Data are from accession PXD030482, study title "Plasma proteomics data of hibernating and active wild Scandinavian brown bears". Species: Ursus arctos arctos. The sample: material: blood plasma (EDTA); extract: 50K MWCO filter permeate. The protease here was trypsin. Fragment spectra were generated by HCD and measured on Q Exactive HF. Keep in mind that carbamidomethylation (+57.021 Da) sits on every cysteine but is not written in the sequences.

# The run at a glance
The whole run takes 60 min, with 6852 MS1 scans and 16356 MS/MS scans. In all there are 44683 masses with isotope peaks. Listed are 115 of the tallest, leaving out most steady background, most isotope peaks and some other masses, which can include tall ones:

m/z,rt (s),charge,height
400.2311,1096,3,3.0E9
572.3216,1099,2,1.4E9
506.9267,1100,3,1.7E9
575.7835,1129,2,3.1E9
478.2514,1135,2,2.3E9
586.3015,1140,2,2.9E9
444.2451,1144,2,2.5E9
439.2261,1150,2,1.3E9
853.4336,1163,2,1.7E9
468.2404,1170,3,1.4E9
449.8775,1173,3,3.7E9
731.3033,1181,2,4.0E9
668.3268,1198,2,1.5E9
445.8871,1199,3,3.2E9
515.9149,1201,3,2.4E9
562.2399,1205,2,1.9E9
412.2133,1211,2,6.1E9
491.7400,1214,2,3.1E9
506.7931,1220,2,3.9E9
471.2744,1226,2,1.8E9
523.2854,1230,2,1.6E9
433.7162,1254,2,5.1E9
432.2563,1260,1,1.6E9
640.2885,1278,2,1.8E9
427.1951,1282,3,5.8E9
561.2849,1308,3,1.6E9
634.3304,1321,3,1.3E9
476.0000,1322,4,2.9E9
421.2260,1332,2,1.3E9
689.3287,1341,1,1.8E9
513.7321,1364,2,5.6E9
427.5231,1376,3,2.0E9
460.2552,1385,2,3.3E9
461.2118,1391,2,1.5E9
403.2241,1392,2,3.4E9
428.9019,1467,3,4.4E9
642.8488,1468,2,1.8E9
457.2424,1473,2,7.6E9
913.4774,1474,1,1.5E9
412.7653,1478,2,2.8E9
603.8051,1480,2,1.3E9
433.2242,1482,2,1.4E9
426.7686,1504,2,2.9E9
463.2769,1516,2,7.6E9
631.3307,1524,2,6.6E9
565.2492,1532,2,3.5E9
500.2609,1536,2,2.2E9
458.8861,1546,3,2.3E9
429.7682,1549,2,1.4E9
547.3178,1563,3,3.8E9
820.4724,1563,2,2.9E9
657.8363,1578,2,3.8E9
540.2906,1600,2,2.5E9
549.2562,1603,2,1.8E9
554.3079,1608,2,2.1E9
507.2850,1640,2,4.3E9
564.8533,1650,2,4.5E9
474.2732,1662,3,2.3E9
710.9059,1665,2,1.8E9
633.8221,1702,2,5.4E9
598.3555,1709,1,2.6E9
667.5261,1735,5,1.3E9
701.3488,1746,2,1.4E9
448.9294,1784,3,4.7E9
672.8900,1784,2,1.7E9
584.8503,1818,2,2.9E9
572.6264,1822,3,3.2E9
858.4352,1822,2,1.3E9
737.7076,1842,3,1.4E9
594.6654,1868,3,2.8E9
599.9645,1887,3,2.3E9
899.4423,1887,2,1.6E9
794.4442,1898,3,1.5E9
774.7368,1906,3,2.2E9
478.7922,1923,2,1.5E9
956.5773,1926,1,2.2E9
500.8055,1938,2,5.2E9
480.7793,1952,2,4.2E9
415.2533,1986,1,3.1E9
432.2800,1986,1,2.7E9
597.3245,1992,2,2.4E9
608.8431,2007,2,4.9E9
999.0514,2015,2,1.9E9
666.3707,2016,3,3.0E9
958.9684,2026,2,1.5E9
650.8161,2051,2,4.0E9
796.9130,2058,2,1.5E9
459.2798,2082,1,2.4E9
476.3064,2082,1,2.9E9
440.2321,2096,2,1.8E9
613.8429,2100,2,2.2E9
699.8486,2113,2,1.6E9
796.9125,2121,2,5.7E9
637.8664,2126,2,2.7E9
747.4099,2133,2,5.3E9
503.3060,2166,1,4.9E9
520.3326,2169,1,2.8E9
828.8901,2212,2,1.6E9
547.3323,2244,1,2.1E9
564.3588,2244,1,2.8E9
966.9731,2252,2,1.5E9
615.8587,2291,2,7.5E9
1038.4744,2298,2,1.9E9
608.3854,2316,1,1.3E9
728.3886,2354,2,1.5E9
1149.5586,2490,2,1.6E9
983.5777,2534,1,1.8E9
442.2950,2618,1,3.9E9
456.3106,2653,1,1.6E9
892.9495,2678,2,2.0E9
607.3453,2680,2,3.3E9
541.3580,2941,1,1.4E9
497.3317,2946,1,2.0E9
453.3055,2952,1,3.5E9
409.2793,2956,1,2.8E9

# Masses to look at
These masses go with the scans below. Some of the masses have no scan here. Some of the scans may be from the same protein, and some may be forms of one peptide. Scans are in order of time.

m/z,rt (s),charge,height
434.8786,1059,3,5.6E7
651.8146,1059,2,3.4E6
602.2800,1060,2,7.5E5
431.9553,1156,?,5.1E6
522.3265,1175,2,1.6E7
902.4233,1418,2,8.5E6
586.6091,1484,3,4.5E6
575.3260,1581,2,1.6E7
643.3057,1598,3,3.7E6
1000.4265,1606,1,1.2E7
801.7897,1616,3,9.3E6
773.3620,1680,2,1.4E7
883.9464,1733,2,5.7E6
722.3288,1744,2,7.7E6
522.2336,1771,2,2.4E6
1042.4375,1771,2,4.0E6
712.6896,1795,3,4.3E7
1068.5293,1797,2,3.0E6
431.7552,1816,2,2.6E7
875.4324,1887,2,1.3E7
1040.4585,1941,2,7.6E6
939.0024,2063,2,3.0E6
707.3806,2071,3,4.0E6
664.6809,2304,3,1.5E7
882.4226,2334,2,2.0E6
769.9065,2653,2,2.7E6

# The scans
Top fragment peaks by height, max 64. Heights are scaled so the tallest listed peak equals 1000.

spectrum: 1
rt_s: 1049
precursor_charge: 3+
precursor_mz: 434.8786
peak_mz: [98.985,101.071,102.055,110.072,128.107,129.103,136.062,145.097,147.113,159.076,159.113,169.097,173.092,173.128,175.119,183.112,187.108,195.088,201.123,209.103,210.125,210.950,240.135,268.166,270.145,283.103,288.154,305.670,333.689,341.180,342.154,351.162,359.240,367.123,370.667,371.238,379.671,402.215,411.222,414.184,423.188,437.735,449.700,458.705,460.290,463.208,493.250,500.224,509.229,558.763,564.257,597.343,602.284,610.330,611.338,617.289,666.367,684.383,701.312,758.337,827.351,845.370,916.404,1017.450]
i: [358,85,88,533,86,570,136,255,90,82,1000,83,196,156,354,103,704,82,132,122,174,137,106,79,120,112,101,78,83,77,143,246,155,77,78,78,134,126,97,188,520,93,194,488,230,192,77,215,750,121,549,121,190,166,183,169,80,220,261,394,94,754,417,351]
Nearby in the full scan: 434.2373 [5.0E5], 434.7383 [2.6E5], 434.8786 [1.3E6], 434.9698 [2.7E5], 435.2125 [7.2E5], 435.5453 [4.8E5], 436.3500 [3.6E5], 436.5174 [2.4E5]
Fragment ions: 159.11 is a(2) | 845.37 is y(7) | 509.23 is y(9)^2+ | 187.11 is b(2) | 564.26 is y(4) | 110.07 is immonium H | 423.19 is y(7)^2+ | 458.71 is y(8)^2+ | 916.40 is y(8) | 758.34 is y(6) | 175.12 is y(1) | 1017.45 is y(9) | 701.31 is y(5) | 145.10 is int(TA-CO) | 351.16 is y(5)^2+ | 500.22 is y(9)-H2O^2+ | 173.09 is int(TA) | 449.70 is y(8)-H2O^2+ | 463.21 is y(3) | 602.28 is y(11)^2+ | 414.18 is y(7)-H2O^2+ | 173.13 is int(VT-CO) | 342.15 is y(5)-H2O^2+ | 379.67 is y(6)^2+ | 201.12 is int(VT) | 558.76 is y(10)^2+ | 270.15 is int(SVT-H2O) | 183.11 is int(VT-H2O) | 288.15 is int(SVT) | 827.35 is y(7)-H2O | 101.07 is immonium Q | 169.10 is b(2)-H2O | 195.09 is int(GH) | 159.08 is int(AS) | 268.17 is b(3)-H2O | 370.67 is y(6)-H2O^2+
Proposed peptide: VSVTASGHTCQR (0.99)

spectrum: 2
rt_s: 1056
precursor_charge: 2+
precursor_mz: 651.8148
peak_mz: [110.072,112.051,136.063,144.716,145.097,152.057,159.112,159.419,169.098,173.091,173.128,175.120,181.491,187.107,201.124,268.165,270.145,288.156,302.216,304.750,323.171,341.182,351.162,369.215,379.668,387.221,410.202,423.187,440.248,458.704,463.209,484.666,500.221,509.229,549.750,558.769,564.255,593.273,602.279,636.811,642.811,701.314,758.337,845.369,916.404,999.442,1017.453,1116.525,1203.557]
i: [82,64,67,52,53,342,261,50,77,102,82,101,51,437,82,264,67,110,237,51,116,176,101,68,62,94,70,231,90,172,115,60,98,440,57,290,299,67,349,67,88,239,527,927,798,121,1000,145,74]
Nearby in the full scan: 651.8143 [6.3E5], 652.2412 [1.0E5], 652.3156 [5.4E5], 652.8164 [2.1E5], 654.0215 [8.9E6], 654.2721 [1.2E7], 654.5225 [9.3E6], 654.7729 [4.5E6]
Same neutral mass as scan 1, at another charge and at about the same time. Recurring here: scan 1's y(7), y(7)^2+, y(8), y(8)^2+, y(9), y(9)^2+, y(10)^2+ and y(11)^2+.
Fragment ions: 1017.45 is y(9) | 845.37 is y(7) | 916.40 is y(8) | 758.34 is y(6) | 509.23 is y(9)^2+ | 187.11 is b(2) | 602.28 is y(11)^2+ | 564.26 is y(4) | 558.77 is y(10)^2+ | 268.17 is b(3)-H2O | 159.11 is a(2) | 701.31 is y(5) | 423.19 is y(7)^2+ | 458.70 is y(8)^2+ | 1116.53 is y(10) | 999.44 is y(9)-H2O | 463.21 is y(3) | 288.16 is int(SVT) | 173.09 is int(TA) | 175.12 is y(1) | 500.22 is y(9)-H2O^2+ | 387.22 is b(4) | 440.25 is b(5)-H2O | 642.81 is precursor-H2O^2+ | 110.07 is immonium H | 201.12 is int(VT) | 173.13 is int(VT-CO) | 169.10 is b(2)-H2O | 1203.56 is y(11) | 369.22 is b(4)-H2O | 270.15 is int(SVT-H2O) | 593.27 is y(11)-H2O^2+ | 379.67 is y(6)^2+ | 549.75 is y(10)-H2O^2+ | 145.10 is int(TA-CO)
Proposed peptide: VSVTASGHTCQR (0.99)

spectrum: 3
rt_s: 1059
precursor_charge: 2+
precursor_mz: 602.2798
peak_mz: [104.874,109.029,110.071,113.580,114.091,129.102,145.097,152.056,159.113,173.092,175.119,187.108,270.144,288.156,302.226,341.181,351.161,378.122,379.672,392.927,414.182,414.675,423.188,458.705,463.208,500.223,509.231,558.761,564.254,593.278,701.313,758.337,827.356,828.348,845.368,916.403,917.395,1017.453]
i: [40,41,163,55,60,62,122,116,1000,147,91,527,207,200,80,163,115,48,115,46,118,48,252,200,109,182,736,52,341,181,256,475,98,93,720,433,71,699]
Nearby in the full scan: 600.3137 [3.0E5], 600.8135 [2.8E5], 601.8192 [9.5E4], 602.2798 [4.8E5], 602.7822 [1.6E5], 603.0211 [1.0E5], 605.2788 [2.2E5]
Against scan 1, this peptide measures about 99.07 Da lighter. The two peak together, so the shorter may have broken off the longer in the ion source. Shared peaks include scan 1's y(6)^2+, y(7), y(7)^2+, y(8), y(8)^2+, y(9), y(9)^2+ and y(10)^2+.
Fragment ions: 159.11 is a(2) | 509.23 is y(9)^2+ | 845.37 is y(7) | 1017.45 is y(9) | 187.11 is b(2) | 758.34 is y(6) | 916.40 is y(8) | 564.25 is y(4) | 701.31 is y(5) | 423.19 is y(7)^2+ | 270.14 is b(3)-H2O | 288.16 is b(3) | 458.71 is y(8)^2+ | 500.22 is y(9)-H2O^2+ | 593.28 is precursor-H2O^2+ | 341.18 is b(4)-H2O | 110.07 is immonium H | 173.09 is int(TA) | 145.10 is int(TA-CO) | 414.18 is y(7)-H2O^2+ | 351.16 is y(5)^2+ | 379.67 is y(6)^2+ | 463.21 is y(3) | 827.36 is y(7)-H2O | 828.35 is y(7)-NH3 | 175.12 is y(1) | 558.76 is y(10)^2+ | 414.68 is y(7)-NH3^2+
Proposed peptide: SVTASGHTCQR (0.99)

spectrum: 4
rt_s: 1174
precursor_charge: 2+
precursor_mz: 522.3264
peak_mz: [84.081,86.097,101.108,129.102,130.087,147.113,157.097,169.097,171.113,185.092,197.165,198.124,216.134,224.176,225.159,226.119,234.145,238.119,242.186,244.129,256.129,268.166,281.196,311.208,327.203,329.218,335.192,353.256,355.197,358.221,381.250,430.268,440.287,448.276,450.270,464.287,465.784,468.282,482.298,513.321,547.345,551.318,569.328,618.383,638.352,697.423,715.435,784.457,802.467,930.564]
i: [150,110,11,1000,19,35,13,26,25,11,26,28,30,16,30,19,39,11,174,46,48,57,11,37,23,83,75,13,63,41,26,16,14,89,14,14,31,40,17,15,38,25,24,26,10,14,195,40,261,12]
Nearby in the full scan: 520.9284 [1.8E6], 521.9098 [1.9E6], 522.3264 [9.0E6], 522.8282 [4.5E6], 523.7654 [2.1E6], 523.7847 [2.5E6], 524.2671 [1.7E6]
Fragment ions: 129.10 is y(1)-H2O | 802.47 is y(8) | 715.44 is y(7) | 242.19 is b(2) | 84.08 is immonium K-NH3 | 86.10 is immonium L/I | 448.28 is y(4) | 329.22 is b(3) | 335.19 is y(3) | 355.20 is int(SPAV) | 268.17 is int(PAV) | 256.13 is int(SPA) | 358.22 is y(7)^2+ | 784.46 is y(8)-H2O | 234.15 is y(2) | 547.35 is y(5) | 311.21 is b(3)-H2O | 147.11 is y(1) | 465.78 is y(9)^2+ | 216.13 is y(2)-H2O | 225.16 is b(2)-NH3 | 618.38 is y(6) | 169.10 is int(PA) | 381.25 is int(PAVL) | 171.11 is int(AV) | 569.33 is int(PAVLTS) | 130.09 is y(1)-NH3 | 482.30 is int(PAVLT) | 224.18 is b(2)-H2O | 430.27 is y(4)-H2O | 513.32 is precursor-H2O^2+ | 697.42 is y(7)-H2O | 157.10 is int(SP-CO) | 930.56 is y(9) | 238.12 is int(SPA-H2O) | 185.09 is int(SP) | 101.11 is immonium K
Proposed peptide: LKSPAVLTSK (0.99)

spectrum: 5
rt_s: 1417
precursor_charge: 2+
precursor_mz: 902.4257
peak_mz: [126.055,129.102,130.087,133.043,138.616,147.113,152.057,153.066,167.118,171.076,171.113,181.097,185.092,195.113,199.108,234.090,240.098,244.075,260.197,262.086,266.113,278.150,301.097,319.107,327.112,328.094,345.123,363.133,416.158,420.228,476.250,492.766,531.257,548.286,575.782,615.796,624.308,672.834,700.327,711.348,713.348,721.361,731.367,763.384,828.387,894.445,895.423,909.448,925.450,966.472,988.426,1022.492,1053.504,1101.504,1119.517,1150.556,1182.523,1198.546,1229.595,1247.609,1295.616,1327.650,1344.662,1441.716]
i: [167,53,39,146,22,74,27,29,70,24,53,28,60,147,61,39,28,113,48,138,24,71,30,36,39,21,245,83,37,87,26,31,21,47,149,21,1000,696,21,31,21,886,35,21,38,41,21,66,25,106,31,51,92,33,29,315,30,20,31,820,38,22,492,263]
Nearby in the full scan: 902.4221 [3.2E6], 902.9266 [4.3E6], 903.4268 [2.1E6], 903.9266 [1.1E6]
Fragment ions: 624.31 is y(11)^2+ | 721.36 is y(13)^2+ | 1247.61 is y(11) | 672.83 is y(12)^2+ | 1344.66 is y(12) | 1150.56 is y(10) | 1441.72 is y(13) | 345.12 is b(3)-H2O | 575.78 is y(10)^2+ | 195.11 is int(PP) | 133.04 is a(1) | 262.09 is b(2) | 244.08 is b(2)-H2O | 966.47 is y(8) | 1053.50 is y(9) | 420.23 is y(3) | 363.13 is b(3) | 147.11 is y(1) | 167.12 is int(PP-CO) | 909.45 is y(7) | 199.11 is int(TP) | 185.09 is int(PS) | 171.11 is int(TP-CO) | 129.10 is y(1)-H2O | 260.20 is y(2) | 548.29 is y(4) | 234.09 is a(2) | 130.09 is y(1)-NH3 | 1229.60 is y(11)-H2O | 711.35 is y(5) | 181.10 is int(TP-H2O) | 476.25 is int(PPPPS) | 615.80 is y(11)-NH3^2+ | 531.26 is y(4)-NH3
Proposed peptide: CTTPPPPSGPTYQCLK (0.99)

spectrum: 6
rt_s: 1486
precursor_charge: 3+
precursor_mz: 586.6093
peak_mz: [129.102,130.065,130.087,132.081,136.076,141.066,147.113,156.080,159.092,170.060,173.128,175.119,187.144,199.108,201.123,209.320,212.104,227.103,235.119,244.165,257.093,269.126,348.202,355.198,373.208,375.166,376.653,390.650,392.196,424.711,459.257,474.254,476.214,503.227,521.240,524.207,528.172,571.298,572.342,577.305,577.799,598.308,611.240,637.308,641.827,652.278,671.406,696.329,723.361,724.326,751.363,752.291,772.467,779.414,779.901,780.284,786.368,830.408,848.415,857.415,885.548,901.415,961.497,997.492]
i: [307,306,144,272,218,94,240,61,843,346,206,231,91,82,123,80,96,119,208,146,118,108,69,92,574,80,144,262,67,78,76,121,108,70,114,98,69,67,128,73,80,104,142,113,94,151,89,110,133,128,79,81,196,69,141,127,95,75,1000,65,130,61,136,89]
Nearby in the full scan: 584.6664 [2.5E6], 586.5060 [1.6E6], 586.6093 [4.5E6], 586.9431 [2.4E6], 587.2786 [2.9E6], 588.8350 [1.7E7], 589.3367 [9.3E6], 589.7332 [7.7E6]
Fragment ions: 848.42 is y(7) | 159.09 is immonium W | 373.21 is y(3) | 129.10 is y(1)-H2O | 147.11 is y(1) | 136.08 is immonium Y | 130.09 is y(1)-NH3 | 961.50 is y(8) | 474.25 is y(4) | 476.21 is int(PNYT) | 598.31 is y(10)^2+ | 786.37 is y(14)^2+ | 641.83 is y(11)^2+ | 355.20 is y(3)-H2O | 375.17 is int(PNY) | 751.36 is y(6) | 424.71 is y(7)^2+ | 830.41 is y(7)-H2O | 348.20 is int(PHI)
Proposed peptide: WSDSSPHIPNYTPEK (0.99)

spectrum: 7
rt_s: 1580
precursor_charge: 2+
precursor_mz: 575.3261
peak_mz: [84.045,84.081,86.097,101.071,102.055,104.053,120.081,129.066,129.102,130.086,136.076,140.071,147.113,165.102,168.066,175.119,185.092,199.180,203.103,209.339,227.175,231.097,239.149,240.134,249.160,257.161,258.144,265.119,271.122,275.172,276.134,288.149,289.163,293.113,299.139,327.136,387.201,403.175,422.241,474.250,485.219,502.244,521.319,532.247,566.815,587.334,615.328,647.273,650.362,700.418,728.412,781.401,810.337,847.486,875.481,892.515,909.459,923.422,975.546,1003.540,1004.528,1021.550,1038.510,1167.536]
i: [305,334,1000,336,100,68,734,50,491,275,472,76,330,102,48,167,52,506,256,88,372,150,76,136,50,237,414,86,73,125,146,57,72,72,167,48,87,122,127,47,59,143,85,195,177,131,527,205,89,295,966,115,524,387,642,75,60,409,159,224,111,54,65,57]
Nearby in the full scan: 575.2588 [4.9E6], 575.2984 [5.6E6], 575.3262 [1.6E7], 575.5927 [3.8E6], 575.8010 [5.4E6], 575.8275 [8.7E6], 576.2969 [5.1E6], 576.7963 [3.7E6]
Fragment ions: 86.10 is immonium L/I | 728.41 is b(6) | 120.08 is immonium F | 875.48 is b(7) | 615.33 is b(5) | 199.18 is int(IL-CO) | 129.10 is y(1)-H2O | 258.14 is y(2)-NH3 | 847.49 is a(7) | 227.18 is int(IL) | 101.07 is immonium Q | 84.08 is immonium K-NH3 | 147.11 is y(1) | 84.05 is immonium Q-NH3 | 700.42 is a(6) | 130.09 is y(1)-NH3 | 257.16 is y(2)-H2O | 1003.54 is b(8) | 566.82 is precursor-NH3^2+ | 975.55 is a(8) | 276.13 is int(FQ) | 502.24 is b(4) | 587.33 is a(5) | 422.24 is y(3) | 275.17 is y(2) | 403.18 is b(3) | 271.12 is b(2)-NH3 | 104.05 is immonium M | 485.22 is b(4)-NH3 | 288.15 is b(2) | 474.25 is a(4)
Proposed peptide: MRDVILFQK (0.99)
Further peaks fit a co-eluting peptide: TEYYEEQMEAFKR/3 at m/z 575.26, with 175.12 is y(1) | 231.10 is b(2) | 521.32 is y(4) | 650.36 is y(5) | 781.40 is y(6) | 909.46 is y(7) | 1038.51 is y(8)

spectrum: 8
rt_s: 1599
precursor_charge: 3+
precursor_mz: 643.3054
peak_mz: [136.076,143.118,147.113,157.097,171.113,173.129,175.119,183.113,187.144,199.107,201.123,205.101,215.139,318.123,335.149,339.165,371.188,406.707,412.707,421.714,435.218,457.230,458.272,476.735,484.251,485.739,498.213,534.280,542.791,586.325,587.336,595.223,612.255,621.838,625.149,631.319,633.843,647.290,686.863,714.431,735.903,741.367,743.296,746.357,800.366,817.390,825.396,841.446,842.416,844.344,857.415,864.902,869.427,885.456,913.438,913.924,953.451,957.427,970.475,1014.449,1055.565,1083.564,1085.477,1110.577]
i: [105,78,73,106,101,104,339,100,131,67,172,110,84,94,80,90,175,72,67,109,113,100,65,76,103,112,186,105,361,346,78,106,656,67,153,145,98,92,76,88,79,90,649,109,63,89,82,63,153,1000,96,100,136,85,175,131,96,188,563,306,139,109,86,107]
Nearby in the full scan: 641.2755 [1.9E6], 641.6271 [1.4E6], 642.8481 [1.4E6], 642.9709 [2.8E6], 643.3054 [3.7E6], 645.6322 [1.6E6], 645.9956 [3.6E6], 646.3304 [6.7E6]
Fragment ions: 844.34 is y(6) | 612.26 is y(4) | 743.30 is y(5) | 970.48 is b(9) | 175.12 is y(1) | 1014.45 is y(8) | 957.43 is y(7) | 498.21 is y(3) | 842.42 is b(7) | 631.32 is b(5) | 1055.57 is a(10) | 187.14 is int(LT-CO) | 485.74 is b(9)^2+ | 421.71 is b(7)^2+ | 1083.56 is b(10) | 595.22 is y(4)-NH3 | 136.08 is immonium Y | 484.25 is b(4) | 171.11 is a(2) | 864.90 is y(14)^2+ | 457.23 is b(8)^2+ | 953.45 is b(9)-NH3 | 318.12 is y(2)-NH3 | 741.37 is int(PERFPN) | 1085.48 is y(9) | 215.14 is int(LT) | 825.40 is b(7)-NH3 | 335.15 is y(2) | 476.74 is b(9)-H2O^2+ | 412.71 is b(7)-H2O^2+ | 199.11 is b(2)
Proposed peptide: TPERFPNAGLTMNYCR as its M+1 isotope (0.99)

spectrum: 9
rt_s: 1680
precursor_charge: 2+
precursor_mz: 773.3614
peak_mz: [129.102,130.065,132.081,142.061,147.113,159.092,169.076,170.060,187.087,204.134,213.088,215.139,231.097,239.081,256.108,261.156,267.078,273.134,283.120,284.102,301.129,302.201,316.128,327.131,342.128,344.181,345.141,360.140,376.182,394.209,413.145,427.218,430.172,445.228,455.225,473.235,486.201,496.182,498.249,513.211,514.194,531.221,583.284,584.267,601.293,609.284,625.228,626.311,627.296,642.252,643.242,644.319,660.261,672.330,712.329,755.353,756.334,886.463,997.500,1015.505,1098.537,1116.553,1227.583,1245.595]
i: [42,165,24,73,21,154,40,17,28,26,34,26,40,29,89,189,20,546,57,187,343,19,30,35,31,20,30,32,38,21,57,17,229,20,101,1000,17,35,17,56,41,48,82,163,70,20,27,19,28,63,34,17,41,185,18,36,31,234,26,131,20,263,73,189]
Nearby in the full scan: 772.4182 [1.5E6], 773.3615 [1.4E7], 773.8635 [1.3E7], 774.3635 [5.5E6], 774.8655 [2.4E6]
Fragment ions: 473.24 is y(5) | 273.13 is a(2) | 301.13 is b(2) | 1116.55 is y(11) | 886.46 is y(9) | 430.17 is b(3) | 1245.60 is y(12) | 261.16 is y(3) | 284.10 is b(2)-NH3 | 672.33 is y(7) | 584.27 is y(6)-NH3 | 159.09 is immonium W | 1015.51 is y(10) | 455.23 is y(5)-H2O | 583.28 is y(6)-H2O | 1227.58 is y(12)-H2O | 601.29 is y(6) | 642.25 is b(5)-H2O | 413.15 is b(3)-NH3 | 283.12 is b(2)-H2O | 513.21 is b(4)-H2O | 531.22 is b(4) | 129.10 is y(1)-H2O | 514.19 is b(4)-NH3 | 660.26 is b(5) | 231.10 is int(ET) | 376.18 is y(4) | 327.13 is int(PDGG) | 213.09 is int(PD) | 360.14 is int(ETE) | 342.13 is int(ETE-H2O) | 316.13 is int(WE) | 215.14 is int(IT) | 204.13 is y(2) | 997.50 is y(10)-H2O | 147.11 is y(1) | 344.18 is int(TEI) | 1098.54 is y(11)-H2O | 445.23 is int(TEIT)
Proposed peptide: NWETEITAQPDGGK (0.99)

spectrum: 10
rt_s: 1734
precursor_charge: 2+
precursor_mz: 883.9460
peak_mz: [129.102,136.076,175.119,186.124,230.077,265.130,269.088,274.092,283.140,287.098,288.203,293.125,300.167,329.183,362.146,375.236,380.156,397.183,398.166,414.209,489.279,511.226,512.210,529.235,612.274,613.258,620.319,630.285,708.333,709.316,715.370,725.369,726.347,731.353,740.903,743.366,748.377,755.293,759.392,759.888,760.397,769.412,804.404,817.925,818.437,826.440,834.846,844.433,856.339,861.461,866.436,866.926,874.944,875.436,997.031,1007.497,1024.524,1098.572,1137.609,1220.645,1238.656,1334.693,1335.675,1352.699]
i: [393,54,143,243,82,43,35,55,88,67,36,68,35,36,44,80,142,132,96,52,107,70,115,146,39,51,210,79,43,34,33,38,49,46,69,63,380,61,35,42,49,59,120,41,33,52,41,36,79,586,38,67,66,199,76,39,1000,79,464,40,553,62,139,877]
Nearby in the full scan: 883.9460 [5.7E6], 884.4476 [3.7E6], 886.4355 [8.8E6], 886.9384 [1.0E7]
Fragment ions: 1024.52 is y(8) | 1352.70 is y(11) | 861.46 is y(7) | 1238.66 is y(10) | 1137.61 is y(9) | 748.38 is y(6) | 186.12 is int(GK) | 620.32 is y(5) | 875.44 is precursor-NH3^2+ | 529.24 is b(5) | 175.12 is y(1) | 1335.68 is y(11)-NH3 | 397.18 is b(4)-H2O | 512.21 is b(5)-NH3 | 489.28 is y(4) | 398.17 is b(4)-NH3 | 230.08 is b(2) | 375.24 is y(3) | 630.29 is b(6) | 511.23 is b(5)-H2O | 740.90 is y(12)^2+ | 287.10 is b(3) | 874.94 is precursor-H2O^2+ | 743.37 is b(7) | 1334.69 is y(11)-H2O | 769.41 is y(13)^2+ | 136.08 is immonium Y | 414.21 is int(NGKN) | 826.44 is y(14)^2+ | 613.26 is b(6)-NH3 | 726.35 is b(7)-NH3 | 731.35 is y(6)-NH3 | 817.93 is y(14)-NH3^2+ | 1220.65 is y(10)-H2O | 1007.50 is y(8)-NH3 | 612.27 is b(6)-H2O | 288.20 is y(2) | 844.43 is y(7)-NH3 | 329.18 is int(NTL) | 300.17 is int(NGK) | 269.09 is b(3)-H2O | 715.37 is a(7)
Proposed peptide: DNGKNTLYLQMNSLR (0.99)

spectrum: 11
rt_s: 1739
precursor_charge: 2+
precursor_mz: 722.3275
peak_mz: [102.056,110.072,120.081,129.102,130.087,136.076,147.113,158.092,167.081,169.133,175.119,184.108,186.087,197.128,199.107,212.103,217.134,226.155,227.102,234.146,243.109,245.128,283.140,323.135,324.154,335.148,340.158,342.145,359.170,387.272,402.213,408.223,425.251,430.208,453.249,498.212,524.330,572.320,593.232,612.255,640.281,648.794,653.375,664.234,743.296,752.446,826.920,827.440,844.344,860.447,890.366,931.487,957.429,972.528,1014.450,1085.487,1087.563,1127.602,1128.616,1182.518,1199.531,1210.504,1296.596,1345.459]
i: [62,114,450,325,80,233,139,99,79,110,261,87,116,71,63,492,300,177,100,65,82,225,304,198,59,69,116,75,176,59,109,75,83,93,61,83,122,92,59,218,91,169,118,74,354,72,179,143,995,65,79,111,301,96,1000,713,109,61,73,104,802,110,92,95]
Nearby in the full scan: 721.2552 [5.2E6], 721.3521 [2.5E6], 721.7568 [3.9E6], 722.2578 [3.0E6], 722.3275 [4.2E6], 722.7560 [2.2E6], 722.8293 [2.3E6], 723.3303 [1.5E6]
Fragment ions: 1014.45 is y(8) | 844.34 is y(6) | 1199.53 is y(10) | 1085.49 is y(9) | 212.10 is int(PN) | 120.08 is immonium F | 743.30 is y(5) | 283.14 is int(PNA) | 957.43 is y(7) | 217.13 is a(2) | 175.12 is y(1) | 136.08 is immonium Y | 245.13 is b(2) | 612.26 is y(4) | 359.17 is b(3) | 648.79 is y(11)^2+ | 186.09 is int(NA) | 340.16 is int(PNAG) | 402.21 is a(4) | 158.09 is y(1)-NH3 | 430.21 is b(4) | 640.28 is y(11)-NH3^2+ | 184.11 is int(PN-CO) | 498.21 is y(3) | 243.11 is int(NAG) | 342.15 is b(3)-NH3 | 335.15 is y(2) | 453.25 is int(PNAGL)
Proposed peptide: FPNAGLTMNYCR (0.99)

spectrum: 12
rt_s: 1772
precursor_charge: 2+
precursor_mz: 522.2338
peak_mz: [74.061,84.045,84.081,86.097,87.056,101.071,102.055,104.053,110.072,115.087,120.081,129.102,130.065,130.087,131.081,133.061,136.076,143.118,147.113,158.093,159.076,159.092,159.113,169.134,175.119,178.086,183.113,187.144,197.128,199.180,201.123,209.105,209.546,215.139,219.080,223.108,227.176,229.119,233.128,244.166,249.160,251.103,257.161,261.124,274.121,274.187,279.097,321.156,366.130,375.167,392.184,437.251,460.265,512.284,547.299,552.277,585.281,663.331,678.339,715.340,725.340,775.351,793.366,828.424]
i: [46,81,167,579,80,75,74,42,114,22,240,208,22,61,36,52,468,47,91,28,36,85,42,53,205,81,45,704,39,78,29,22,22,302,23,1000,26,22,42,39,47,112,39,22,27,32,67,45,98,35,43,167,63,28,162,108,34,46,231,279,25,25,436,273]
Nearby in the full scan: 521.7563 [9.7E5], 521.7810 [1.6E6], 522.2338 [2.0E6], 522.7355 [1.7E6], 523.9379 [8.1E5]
Fragment ions: 223.11 is a(2) | 136.08 is immonium Y | 793.37 is y(6) | 678.34 is y(5) | 175.12 is y(1) | 547.30 is y(4) | 251.10 is b(2) | 366.13 is b(3) | 159.09 is immonium W | 460.27 is y(3) | 104.05 is immonium M | 257.16 is y(2)-NH3 | 274.19 is y(2) | 158.09 is y(1)-NH3 | 775.35 is y(6)-H2O
Proposed peptide: SYDMSWVR (0.99)

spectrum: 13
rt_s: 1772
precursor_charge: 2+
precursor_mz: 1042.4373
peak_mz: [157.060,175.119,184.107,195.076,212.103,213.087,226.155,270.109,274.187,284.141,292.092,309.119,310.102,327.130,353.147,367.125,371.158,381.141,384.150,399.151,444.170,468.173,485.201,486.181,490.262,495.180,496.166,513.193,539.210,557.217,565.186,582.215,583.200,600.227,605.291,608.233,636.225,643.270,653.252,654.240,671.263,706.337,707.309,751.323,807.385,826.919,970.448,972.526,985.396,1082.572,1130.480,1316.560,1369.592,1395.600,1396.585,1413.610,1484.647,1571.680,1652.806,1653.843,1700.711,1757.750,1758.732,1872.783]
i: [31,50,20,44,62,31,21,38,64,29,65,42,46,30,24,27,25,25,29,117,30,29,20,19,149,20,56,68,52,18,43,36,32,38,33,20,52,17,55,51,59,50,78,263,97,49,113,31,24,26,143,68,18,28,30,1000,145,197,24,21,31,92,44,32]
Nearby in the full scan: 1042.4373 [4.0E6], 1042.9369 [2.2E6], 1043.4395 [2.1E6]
Fragment ions: 1413.61 is y(11) | 1571.68 is y(13) | 490.26 is y(4) | 1484.65 is y(12) | 1130.48 is y(9) | 399.15 is int(PDGE) | 970.45 is y(8) | 807.39 is y(7) | 1757.75 is y(15) | 707.31 is y(11)^2+ | 513.19 is b(5) | 1316.56 is y(10) | 274.19 is y(2) | 212.10 is b(2) | 671.26 is b(7) | 496.17 is b(5)-NH3 | 653.25 is b(7)-H2O | 654.24 is b(7)-NH3 | 175.12 is y(1) | 706.34 is y(6) | 310.10 is b(3)-NH3 | 195.08 is b(2)-NH3 | 309.12 is b(3)-H2O | 270.11 is int(PDG) | 600.23 is b(6) | 582.22 is b(6)-H2O | 605.29 is y(5) | 583.20 is b(6)-NH3 | 1872.78 is y(16) | 1700.71 is y(14) | 213.09 is int(PD) | 1396.59 is y(11)-NH3 | 327.13 is b(3) | 444.17 is int(PWC) | 384.15 is b(4) | 284.14 is int(PW) | 1395.60 is y(11)-H2O | 367.13 is b(4)-NH3 | 485.20 is a(5) | 184.11 is a(2) | 495.18 is b(5)-H2O | 486.18 is int(PDGES) | 557.22 is int(PDGESA) | 643.27 is a(7)
Proposed peptide: NPDGESAPWCYTTDSEVR (0.99)

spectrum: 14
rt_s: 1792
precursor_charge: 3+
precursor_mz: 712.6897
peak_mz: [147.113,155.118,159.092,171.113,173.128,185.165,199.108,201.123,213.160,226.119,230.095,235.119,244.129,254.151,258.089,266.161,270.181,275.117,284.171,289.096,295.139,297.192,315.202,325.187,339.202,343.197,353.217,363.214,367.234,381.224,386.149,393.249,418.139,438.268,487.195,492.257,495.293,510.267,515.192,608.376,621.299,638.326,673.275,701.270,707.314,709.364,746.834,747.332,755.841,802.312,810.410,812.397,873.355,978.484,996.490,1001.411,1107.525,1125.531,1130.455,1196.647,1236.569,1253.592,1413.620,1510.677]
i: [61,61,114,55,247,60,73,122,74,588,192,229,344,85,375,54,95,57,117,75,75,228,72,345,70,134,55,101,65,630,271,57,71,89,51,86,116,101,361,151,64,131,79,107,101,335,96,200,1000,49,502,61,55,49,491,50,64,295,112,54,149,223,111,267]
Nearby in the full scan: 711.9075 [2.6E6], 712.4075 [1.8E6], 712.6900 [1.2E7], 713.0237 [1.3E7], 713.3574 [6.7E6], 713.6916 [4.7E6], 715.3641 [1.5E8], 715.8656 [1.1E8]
Fragment ions: 755.84 is y(12)^2+ | 381.22 is y(3) | 226.12 is b(3)-H2O | 810.41 is y(7) | 996.49 is y(8) | 258.09 is int(PC) | 515.19 is int(PCQE) | 325.19 is b(4)-H2O | 244.13 is b(3) | 709.36 is y(6) | 1125.53 is y(9) | 386.15 is int(PCQ) | 1510.68 is y(12) | 173.13 is int(TV-CO) | 235.12 is int(PH) | 1253.59 is y(10) | 747.33 is y(12)-NH3^2+ | 230.10 is int(PC-CO) | 608.38 is b(7)-H2O | 1236.57 is y(10)-NH3 | 343.20 is b(4) | 638.33 is y(5) | 201.12 is int(TV) | 284.17 is y(2) | 495.29 is b(6)-H2O | 159.09 is immonium W | 1413.62 is y(11) | 701.27 is int(PCQEW) | 363.21 is y(3)-H2O | 707.31 is y(11)^2+ | 510.27 is y(4) | 746.83 is y(12)-H2O^2+ | 270.18 is int(VLG) | 438.27 is b(5)-H2O | 492.26 is y(4)-H2O | 289.10 is int(CQ) | 213.16 is int(VL) | 315.20 is a(4) | 418.14 is int(CQE) | 621.30 is y(5)-NH3 | 1107.53 is y(9)-H2O | 147.11 is y(1) | 185.17 is int(VL-CO) | 171.11 is int(LG) | 266.16 is y(2)-H2O | 978.48 is y(8)-H2O
Proposed peptide: AATVLGIPCQEWTAQEPHK (0.99)

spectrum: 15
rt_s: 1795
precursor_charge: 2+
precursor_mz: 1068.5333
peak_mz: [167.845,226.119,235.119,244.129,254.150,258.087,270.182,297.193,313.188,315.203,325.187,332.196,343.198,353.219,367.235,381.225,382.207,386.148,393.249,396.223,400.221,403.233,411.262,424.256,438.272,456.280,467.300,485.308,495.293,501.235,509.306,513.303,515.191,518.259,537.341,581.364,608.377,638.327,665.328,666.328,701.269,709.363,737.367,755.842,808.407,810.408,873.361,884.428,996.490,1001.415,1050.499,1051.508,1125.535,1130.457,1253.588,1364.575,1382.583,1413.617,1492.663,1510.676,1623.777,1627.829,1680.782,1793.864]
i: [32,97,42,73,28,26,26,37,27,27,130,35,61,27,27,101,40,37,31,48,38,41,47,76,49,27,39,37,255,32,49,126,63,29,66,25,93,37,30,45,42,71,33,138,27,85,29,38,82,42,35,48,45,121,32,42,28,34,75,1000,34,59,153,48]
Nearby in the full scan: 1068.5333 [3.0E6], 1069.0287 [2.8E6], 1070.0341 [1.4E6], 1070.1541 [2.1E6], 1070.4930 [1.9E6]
Same neutral mass as scan 14, at another charge and at about the same time. Recurring here: scan 14's y(6), y(7), y(8), y(9), y(10), y(11), y(12) and y(12)^2+.
Fragment ions: 1510.68 is y(12) | 495.29 is b(6)-H2O | 1680.78 is y(14) | 755.84 is y(12)^2+ | 325.19 is b(4)-H2O | 513.30 is b(6) | 381.23 is y(3) | 226.12 is b(3)-H2O | 608.38 is b(7)-H2O | 810.41 is y(7) | 996.49 is y(8) | 1492.66 is y(12)-H2O | 244.13 is b(3) | 709.36 is y(6) | 515.19 is int(PCQE) | 343.20 is b(4) | 438.27 is b(5)-H2O | 1793.86 is y(15) | 1125.54 is y(9) | 235.12 is int(PH) | 701.27 is int(PCQEW) | 386.15 is int(PCQ) | 638.33 is y(5) | 485.31 is a(6) | 1413.62 is y(11) | 1253.59 is y(10) | 315.20 is a(4) | 456.28 is b(5) | 270.18 is int(VLG)
Proposed peptide: AATVLGIPCQEWTAQEPHK (0.99)

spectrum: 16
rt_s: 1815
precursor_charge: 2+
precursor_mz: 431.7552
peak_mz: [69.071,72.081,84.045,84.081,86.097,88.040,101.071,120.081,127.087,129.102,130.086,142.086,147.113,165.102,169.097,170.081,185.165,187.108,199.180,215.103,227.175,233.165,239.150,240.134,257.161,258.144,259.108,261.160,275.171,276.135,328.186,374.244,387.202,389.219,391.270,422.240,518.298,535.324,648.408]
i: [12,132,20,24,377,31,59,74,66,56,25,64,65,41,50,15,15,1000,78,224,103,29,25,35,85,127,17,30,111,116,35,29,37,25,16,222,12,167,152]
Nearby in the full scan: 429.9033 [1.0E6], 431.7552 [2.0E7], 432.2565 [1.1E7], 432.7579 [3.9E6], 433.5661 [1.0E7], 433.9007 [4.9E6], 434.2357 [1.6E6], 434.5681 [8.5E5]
Compared with scan 7, the neutral mass is about 287.14 Da lighter. Recurring here: that scan's y(1), y(2) and y(3). Moved by the same mass: scan 7's b(4) to 215.10 (b(2) here), b(5) to 328.19 (b(3) here).
Fragment ions: 187.11 is a(2) | 86.10 is immonium L/I | 215.10 is b(2) | 422.24 is y(3) | 535.32 is y(4) | 648.41 is y(5) | 72.08 is immonium V | 258.14 is y(2)-NH3 | 276.14 is int(FQ) | 275.17 is y(2) | 227.18 is int(IL) | 257.16 is y(2)-H2O | 199.18 is int(IL-CO) | 120.08 is immonium F | 147.11 is y(1) | 101.07 is immonium Q | 129.10 is y(1)-H2O | 328.19 is b(3) | 88.04 is a(1) | 261.16 is int(LF) | 233.17 is int(LF-CO) | 374.24 is y(6)^2+ | 130.09 is y(1)-NH3 | 389.22 is int(LFQ) | 84.08 is immonium K-NH3 | 84.05 is immonium Q-NH3 | 518.30 is y(4)-NH3
Proposed peptide: DVILFQK (0.99)

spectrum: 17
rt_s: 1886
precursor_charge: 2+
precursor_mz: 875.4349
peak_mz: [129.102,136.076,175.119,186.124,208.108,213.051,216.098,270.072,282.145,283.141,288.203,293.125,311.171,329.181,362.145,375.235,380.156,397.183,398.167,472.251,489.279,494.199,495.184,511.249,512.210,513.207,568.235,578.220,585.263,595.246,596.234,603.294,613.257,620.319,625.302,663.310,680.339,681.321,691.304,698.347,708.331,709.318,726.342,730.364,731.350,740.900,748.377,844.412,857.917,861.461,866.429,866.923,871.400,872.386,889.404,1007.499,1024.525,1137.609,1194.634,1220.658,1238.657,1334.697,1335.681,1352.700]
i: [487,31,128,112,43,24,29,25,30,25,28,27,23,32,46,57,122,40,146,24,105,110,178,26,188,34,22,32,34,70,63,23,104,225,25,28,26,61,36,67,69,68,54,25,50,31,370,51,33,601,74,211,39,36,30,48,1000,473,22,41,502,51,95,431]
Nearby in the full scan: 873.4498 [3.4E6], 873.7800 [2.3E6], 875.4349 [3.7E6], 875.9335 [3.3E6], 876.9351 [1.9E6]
Relative to scan 10, the neutral mass is about 17.02 Da lighter. Recurring here: scan 10's y(5), y(6), y(7), y(8), y(9), y(10), y(11) and y(12)^2+. Moved by the same mass: scan 10's b(2) to 213.05, b(3) to 270.07, b(5) to 512.21, b(6) to 613.26, b(7) to 726.34.
Fragment ions: 1024.53 is y(8) | 861.46 is y(7) | 1238.66 is y(10) | 1137.61 is y(9) | 1352.70 is y(11) | 748.38 is y(6) | 620.32 is y(5) | 866.92 is precursor-NH3^2+ | 512.21 is b(5) | 495.18 is b(5)-NH3 | 398.17 is b(4) | 175.12 is y(1) | 380.16 is b(4)-H2O | 186.12 is int(GK) | 494.20 is b(5)-H2O | 489.28 is y(4) | 613.26 is b(6) | 1335.68 is y(11)-NH3 | 866.43 is precursor-H2O^2+ | 595.25 is b(6)-H2O | 708.33 is b(7)-H2O | 709.32 is b(7)-NH3 | 698.35 is a(7) | 596.23 is b(6)-NH3 | 375.24 is y(3) | 726.34 is b(7) | 1334.70 is y(11)-H2O | 731.35 is y(6)-NH3 | 1007.50 is y(8)-NH3 | 397.18 is int(N[-17.0265]GKN) | 871.40 is b(8)-H2O | 872.39 is b(8)-NH3 | 585.26 is a(6) | 329.18 is int(NTL) | 136.08 is immonium Y | 740.90 is y(12)^2+ | 889.40 is b(8) | 216.10 is int(NT) | 288.20 is y(2) | 283.14 is int(N[-17.0265]GK) | 730.36 is y(6)-H2O | 270.07 is b(3) | 213.05 is b(2) | 472.25 is y(4)-NH3 | 311.17 is int(NTL-H2O) | 603.29 is y(5)-NH3
Proposed peptide: DN[-17.0265]GKNTLYLQMNSLR (0.70)

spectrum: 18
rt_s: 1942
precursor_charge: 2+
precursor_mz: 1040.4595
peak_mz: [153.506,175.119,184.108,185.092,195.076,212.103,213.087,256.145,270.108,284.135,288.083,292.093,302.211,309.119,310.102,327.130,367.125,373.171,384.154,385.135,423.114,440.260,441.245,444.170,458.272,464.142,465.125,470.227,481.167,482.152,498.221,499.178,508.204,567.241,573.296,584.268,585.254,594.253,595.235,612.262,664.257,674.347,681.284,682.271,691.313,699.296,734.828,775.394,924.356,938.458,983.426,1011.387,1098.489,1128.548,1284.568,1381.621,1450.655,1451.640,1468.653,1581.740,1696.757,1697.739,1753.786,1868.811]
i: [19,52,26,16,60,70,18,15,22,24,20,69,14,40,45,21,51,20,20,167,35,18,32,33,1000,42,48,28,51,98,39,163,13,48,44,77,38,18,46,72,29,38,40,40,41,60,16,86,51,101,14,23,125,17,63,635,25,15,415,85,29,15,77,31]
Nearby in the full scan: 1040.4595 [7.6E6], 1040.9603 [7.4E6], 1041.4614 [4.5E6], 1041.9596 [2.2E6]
Fragment ions: 458.27 is y(4) | 1381.62 is y(11) | 1468.65 is y(12) | 385.14 is int(PDGD) | 499.18 is b(5) | 1098.49 is y(9) | 938.46 is y(8) | 482.15 is b(5)-NH3 | 775.39 is y(7) | 1581.74 is y(13) | 1753.79 is y(15) | 584.27 is a(6) | 612.26 is b(6) | 212.10 is b(2) | 1284.57 is y(10) | 699.30 is b(7) | 195.08 is b(2)-NH3 | 175.12 is y(1) | 481.17 is b(5)-H2O | 367.13 is b(4)-NH3 | 595.24 is b(6)-NH3 | 310.10 is b(3)-NH3 | 573.30 is y(5) | 691.31 is y(11)^2+ | 681.28 is b(7)-H2O | 309.12 is b(3)-H2O | 682.27 is b(7)-NH3 | 498.22 is int(PDGDI) | 585.25 is int(PDGDIS) | 674.35 is y(6) | 444.17 is int(PWC) | 441.25 is y(4)-NH3 | 1868.81 is y(16) | 1696.76 is y(14) | 184.11 is a(2) | 270.11 is int(PDG) | 327.13 is b(3) | 373.17 is int(GDIS) | 384.15 is b(4) | 288.08 is int(DGD) | 213.09 is int(PD) | 440.26 is y(4)-H2O | 594.25 is b(6)-H2O | 734.83 is y(12)^2+ | 185.09 is int(SP)
Proposed peptide: NPDGDISPWCYTTDPSVR (0.99)

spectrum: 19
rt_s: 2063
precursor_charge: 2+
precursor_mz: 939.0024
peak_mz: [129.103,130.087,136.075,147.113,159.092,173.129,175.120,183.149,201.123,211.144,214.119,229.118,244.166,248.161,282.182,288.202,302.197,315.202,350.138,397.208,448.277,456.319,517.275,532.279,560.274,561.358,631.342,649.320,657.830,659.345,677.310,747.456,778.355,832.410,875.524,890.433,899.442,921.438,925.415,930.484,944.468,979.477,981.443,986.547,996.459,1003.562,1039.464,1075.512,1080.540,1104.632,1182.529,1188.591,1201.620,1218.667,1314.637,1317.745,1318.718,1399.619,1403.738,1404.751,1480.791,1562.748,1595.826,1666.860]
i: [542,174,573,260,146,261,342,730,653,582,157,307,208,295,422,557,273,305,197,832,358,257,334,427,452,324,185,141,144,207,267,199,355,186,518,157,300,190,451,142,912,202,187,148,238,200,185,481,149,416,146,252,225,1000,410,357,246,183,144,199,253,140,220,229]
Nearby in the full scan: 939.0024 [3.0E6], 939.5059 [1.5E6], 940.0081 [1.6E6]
Fragment ions: 1218.67 is y(12) | 397.21 is b(4) | 183.15 is a(2) | 201.12 is int(LS) | 211.14 is b(2) | 136.08 is immonium Y | 129.10 is y(1)-H2O | 875.52 is y(9) | 560.27 is b(5) | 532.28 is a(5) | 282.18 is b(3) | 1104.63 is y(11) | 448.28 is y(4) | 1317.75 is y(13) | 561.36 is y(5) | 248.16 is y(2) | 173.13 is int(LS-CO) | 147.11 is y(1) | 1480.79 is y(14) | 1666.86 is y(16) | 1201.62 is y(12)-NH3 | 1595.83 is y(15) | 659.35 is b(6) | 1003.56 is y(10) | 747.46 is y(7) | 350.14 is int(ADY) | 631.34 is a(6) | 130.09 is y(1)-NH3 | 214.12 is int(VN) | 986.55 is y(10)-NH3 | 930.48 is precursor-NH3^2+
Proposed peptide: PLADYVNTQGASVLSLTK (0.99)

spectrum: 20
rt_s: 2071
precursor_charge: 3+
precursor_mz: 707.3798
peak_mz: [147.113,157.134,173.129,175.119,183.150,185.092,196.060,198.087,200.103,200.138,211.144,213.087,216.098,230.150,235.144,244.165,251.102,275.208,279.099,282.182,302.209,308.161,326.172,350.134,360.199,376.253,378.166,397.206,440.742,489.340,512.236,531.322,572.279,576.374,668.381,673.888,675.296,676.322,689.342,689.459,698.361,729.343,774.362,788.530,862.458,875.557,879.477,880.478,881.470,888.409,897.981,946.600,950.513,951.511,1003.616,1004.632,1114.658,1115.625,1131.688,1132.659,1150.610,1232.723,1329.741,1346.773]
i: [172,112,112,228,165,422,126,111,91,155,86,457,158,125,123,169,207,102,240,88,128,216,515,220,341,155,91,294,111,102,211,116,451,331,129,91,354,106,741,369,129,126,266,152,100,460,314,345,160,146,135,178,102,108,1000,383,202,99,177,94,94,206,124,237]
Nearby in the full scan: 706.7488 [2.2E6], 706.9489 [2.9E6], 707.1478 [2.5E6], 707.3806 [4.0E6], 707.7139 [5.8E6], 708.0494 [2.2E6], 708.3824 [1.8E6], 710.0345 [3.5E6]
Fragment ions: 1003.62 is y(10) | 326.17 is b(3) | 875.56 is y(8) | 213.09 is b(2) | 185.09 is a(2) | 689.46 is y(6) | 675.30 is b(6) | 576.37 is y(5) | 397.21 is b(4) | 774.36 is b(7) | 279.10 is int(DY) | 1346.77 is y(13) | 350.13 is int(ADY) | 308.16 is b(3)-H2O | 512.24 is b(5) | 251.10 is int(DY-CO) | 1232.72 is y(12) | 1114.66 is y(11)-NH3 | 946.60 is y(9) | 1131.69 is y(11) | 147.11 is y(1) | 183.15 is int(PL-CO) | 216.10 is int(NT) | 376.25 is y(3) | 788.53 is y(7) | 888.41 is b(8) | 897.98 is y(17)^2+ | 230.15 is int(TK) | 1329.74 is y(13)-NH3 | 198.09 is int(NT-H2O) | 275.21 is y(2) | 489.34 is y(4) | 862.46 is y(16)^2+ | 673.89 is y(13)^2+ | 378.17 is int(DYV) | 282.18 is int(PLA) | 211.14 is int(PL)
Proposed peptide: DPLADYVNTQGASVLSLTKK (0.98)

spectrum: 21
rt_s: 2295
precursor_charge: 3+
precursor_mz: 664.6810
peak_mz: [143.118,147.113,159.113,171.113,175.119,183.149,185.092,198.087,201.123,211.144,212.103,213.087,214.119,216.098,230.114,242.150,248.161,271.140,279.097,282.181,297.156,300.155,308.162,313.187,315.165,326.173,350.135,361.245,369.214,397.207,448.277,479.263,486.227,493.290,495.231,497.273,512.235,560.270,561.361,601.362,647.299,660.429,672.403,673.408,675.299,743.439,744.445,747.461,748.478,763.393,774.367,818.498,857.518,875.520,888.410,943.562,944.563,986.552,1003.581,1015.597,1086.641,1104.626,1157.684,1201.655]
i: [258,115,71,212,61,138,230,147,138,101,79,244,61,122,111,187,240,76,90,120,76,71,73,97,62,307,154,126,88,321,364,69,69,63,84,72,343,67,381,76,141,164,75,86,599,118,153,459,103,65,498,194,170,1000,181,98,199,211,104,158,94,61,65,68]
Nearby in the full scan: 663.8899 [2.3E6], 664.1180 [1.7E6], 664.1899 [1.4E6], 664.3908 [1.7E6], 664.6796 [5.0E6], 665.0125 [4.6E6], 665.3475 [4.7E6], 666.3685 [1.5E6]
Relative to scan 19, this peptide measures about 115.03 Da heavier. The peaks in common include that scan's y(1), y(2), y(4), y(5), y(7), y(9), y(10) and y(11). Shifted by that mass: that scan's b(2) to 326.17 (b(3) here), b(3) to 397.21 (b(4) here), b(4) to 512.24 (b(5) here), b(5) to 675.30 (b(6) here), b(6) to 774.37 (b(7) here).
Fragment ions: 875.52 is y(9) | 675.30 is b(6) | 774.37 is b(7) | 747.46 is y(7) | 561.36 is y(5) | 448.28 is y(4) | 512.24 is b(5) | 397.21 is b(4) | 326.17 is b(3) | 213.09 is b(2) | 248.16 is y(2) | 185.09 is a(2) | 986.55 is y(10)-NH3 | 818.50 is y(8) | 888.41 is b(8) | 660.43 is y(6) | 350.14 is int(ADY) | 198.09 is int(NT-H2O) | 647.30 is a(6) | 201.12 is int(LS) | 183.15 is int(PL-CO) | 361.25 is y(3) | 216.10 is int(NT) | 282.18 is int(PLA) | 147.11 is y(1) | 230.11 is int(TQ) | 1003.58 is y(10) | 211.14 is int(PL) | 279.10 is int(DY) | 369.21 is a(4) | 212.10 is int(TQ-H2O) | 297.16 is int(VNT-H2O) | 308.16 is b(3)-H2O | 300.16 is int(LAD) | 560.27 is int(PLADY) | 493.29 is y(10)-H2O^2+ | 315.17 is int(VNT) | 1104.63 is y(11) | 214.12 is int(VN)
Proposed peptide: DPLADYVNTQGASVLSLTK (0.99)

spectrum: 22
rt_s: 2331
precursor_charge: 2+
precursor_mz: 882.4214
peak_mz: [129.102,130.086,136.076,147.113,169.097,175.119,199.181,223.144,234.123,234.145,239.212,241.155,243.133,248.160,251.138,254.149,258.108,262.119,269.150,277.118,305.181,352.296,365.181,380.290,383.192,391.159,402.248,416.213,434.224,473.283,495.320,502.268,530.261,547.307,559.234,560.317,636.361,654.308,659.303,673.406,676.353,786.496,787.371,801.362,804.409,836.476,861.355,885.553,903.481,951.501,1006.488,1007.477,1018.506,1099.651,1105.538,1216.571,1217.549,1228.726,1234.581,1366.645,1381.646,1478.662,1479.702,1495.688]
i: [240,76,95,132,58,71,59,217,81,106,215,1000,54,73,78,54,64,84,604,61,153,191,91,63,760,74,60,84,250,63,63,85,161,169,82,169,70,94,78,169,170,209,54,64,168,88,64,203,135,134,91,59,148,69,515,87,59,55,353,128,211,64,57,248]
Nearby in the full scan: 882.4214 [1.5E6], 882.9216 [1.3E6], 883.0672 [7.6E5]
Fragment ions: 241.16 is a(2) | 383.19 is b(3) | 269.15 is b(2) | 1105.54 is y(10) | 1234.58 is y(11) | 434.22 is y(4) | 1495.69 is y(13) | 129.10 is y(1)-H2O | 1381.65 is y(12) | 676.35 is y(6) | 547.31 is y(5) | 804.41 is y(7) | 530.26 is b(4) | 305.18 is y(3) | 1018.51 is y(9) | 903.48 is y(8) | 147.11 is y(1) | 234.15 is y(2) | 365.18 is b(3)-H2O | 1216.57 is y(11)-H2O | 502.27 is a(4) | 262.12 is int(NF) | 416.21 is y(4)-H2O | 234.12 is int(NF-CO) | 251.14 is b(2)-H2O | 659.30 is b(5) | 130.09 is y(1)-NH3 | 391.16 is int(NFE) | 1478.66 is y(13)-NH3 | 258.11 is int(QE) | 861.36 is b(7) | 277.12 is int(FE) | 243.13 is int(EI)
Proposed peptide: [+26.0157]-ELNFESDVQEIEASK (0.90)

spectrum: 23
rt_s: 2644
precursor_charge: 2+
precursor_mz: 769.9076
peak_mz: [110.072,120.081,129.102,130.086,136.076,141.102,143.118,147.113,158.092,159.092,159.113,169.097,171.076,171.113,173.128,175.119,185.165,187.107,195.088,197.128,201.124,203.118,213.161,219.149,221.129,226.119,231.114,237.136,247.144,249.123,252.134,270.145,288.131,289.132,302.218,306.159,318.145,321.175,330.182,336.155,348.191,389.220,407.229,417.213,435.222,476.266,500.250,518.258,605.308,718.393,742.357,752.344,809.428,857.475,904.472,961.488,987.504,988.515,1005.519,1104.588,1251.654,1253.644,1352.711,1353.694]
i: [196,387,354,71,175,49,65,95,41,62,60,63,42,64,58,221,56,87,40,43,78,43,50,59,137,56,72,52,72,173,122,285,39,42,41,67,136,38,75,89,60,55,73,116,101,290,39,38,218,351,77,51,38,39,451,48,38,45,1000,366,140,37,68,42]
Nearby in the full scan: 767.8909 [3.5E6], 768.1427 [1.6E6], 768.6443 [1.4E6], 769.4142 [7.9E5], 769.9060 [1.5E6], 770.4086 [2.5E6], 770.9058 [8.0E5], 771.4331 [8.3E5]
Fragment ions: 1005.52 is y(8) | 904.47 is y(7) | 120.08 is immonium F | 1104.59 is y(9) | 718.39 is y(6) | 476.27 is y(4) | 270.15 is b(3)-H2O | 175.12 is y(1) | 605.31 is y(5) | 249.12 is int(TF) | 1251.65 is y(10) | 221.13 is int(TF-CO) | 318.15 is int(STF-H2O) | 417.21 is b(4)-H2O | 435.22 is b(4) | 336.16 is int(STF) | 187.11 is b(2) | 201.12 is int(VT) | 330.18 is int(TFV-H2O) | 407.23 is a(4) | 231.11 is int(TF-H2O) | 247.14 is int(FV) | 1352.71 is y(11) | 306.16 is y(2) | 143.12 is int(GI-CO) | 171.11 is int(GI) | 169.10 is b(2)-H2O | 159.09 is immonium W | 159.11 is a(2) | 348.19 is int(TFV) | 219.15 is int(FV-CO) | 173.13 is int(VT-CO) | 988.52 is y(8)-H2O M+1 | 289.13 is y(2)-NH3 | 158.09 is y(1)-NH3 | 987.50 is y(8)-H2O
Proposed peptide: VSTFVTWIEGIMR (0.99)

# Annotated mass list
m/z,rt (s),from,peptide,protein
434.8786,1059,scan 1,VSVTASGHTCQR,PLG
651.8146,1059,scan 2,VSVTASGHTCQR,PLG
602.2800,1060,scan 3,SVTASGHTCQR,PLG
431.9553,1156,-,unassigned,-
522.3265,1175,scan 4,LKSPAVLTSK,PLG
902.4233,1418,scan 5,CTTPPPPSGPTYQCLK,PLG
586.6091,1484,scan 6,WSDSSPHIPNYTPEK,PLG
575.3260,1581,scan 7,MRDVILFQK,PLG
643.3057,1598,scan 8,TPERFPNAGLTMNYCR as its M+1 isotope,PLG
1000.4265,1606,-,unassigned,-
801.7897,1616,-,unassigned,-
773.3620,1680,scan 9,NWETEITAQPDGGK,CLEC3B
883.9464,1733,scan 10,DNGKNTLYLQMNSLR,Ig-like domain-containing protein (A0A452Q8Q7)
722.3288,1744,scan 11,FPNAGLTMNYCR,PLG
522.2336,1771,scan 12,SYDMSWVR,a variant or close relative of Ig-like domain-containing protein (A0A452Q8Q7)
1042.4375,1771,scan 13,NPDGESAPWCYTTDSEVR,PLG
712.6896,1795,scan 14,AATVLGIPCQEWTAQEPHK,PLG
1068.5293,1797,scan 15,AATVLGIPCQEWTAQEPHK,PLG
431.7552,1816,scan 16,DVILFQK,PLG
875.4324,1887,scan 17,DN[-17.0265]GKNTLYLQMNSLR (uncertain),"Ig-like domain-containing protein (A0A452Q8Q7), if the peptide is right"
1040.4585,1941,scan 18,NPDGDISPWCYTTDPSVR,PLG
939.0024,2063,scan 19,PLADYVNTQGASVLSLTK,PLG
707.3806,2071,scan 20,DPLADYVNTQGASVLSLTKK,PLG
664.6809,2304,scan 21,DPLADYVNTQGASVLSLTK,PLG
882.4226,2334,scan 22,[+26.0157]-ELNFESDVQEIEASK,PLG
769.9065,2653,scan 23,VSTFVTWIEGIMR,PLG

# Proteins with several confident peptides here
- Scans 1, 2, 3, 4, 5, 6, 7, 8, 11, 13, 14, 15, 16, 18, 19, 20, 21, 22 and 23: 17 peptides of Plasminogen (PLG, A0A384BVT0, Ursus maritimus). These scans cover residues 20-39, 88-96, 127-141, 262-277, 287-298, 326-343, 414-447, 496-514, 644-658, 673-682 and 798-810 of its 812 residues.
- Scans 10 and 12: 2 peptides of Ig-like domain-containing protein (A0A452Q8Q7, Ursus americanus) or of its close relatives. Scan 17 may belong here too.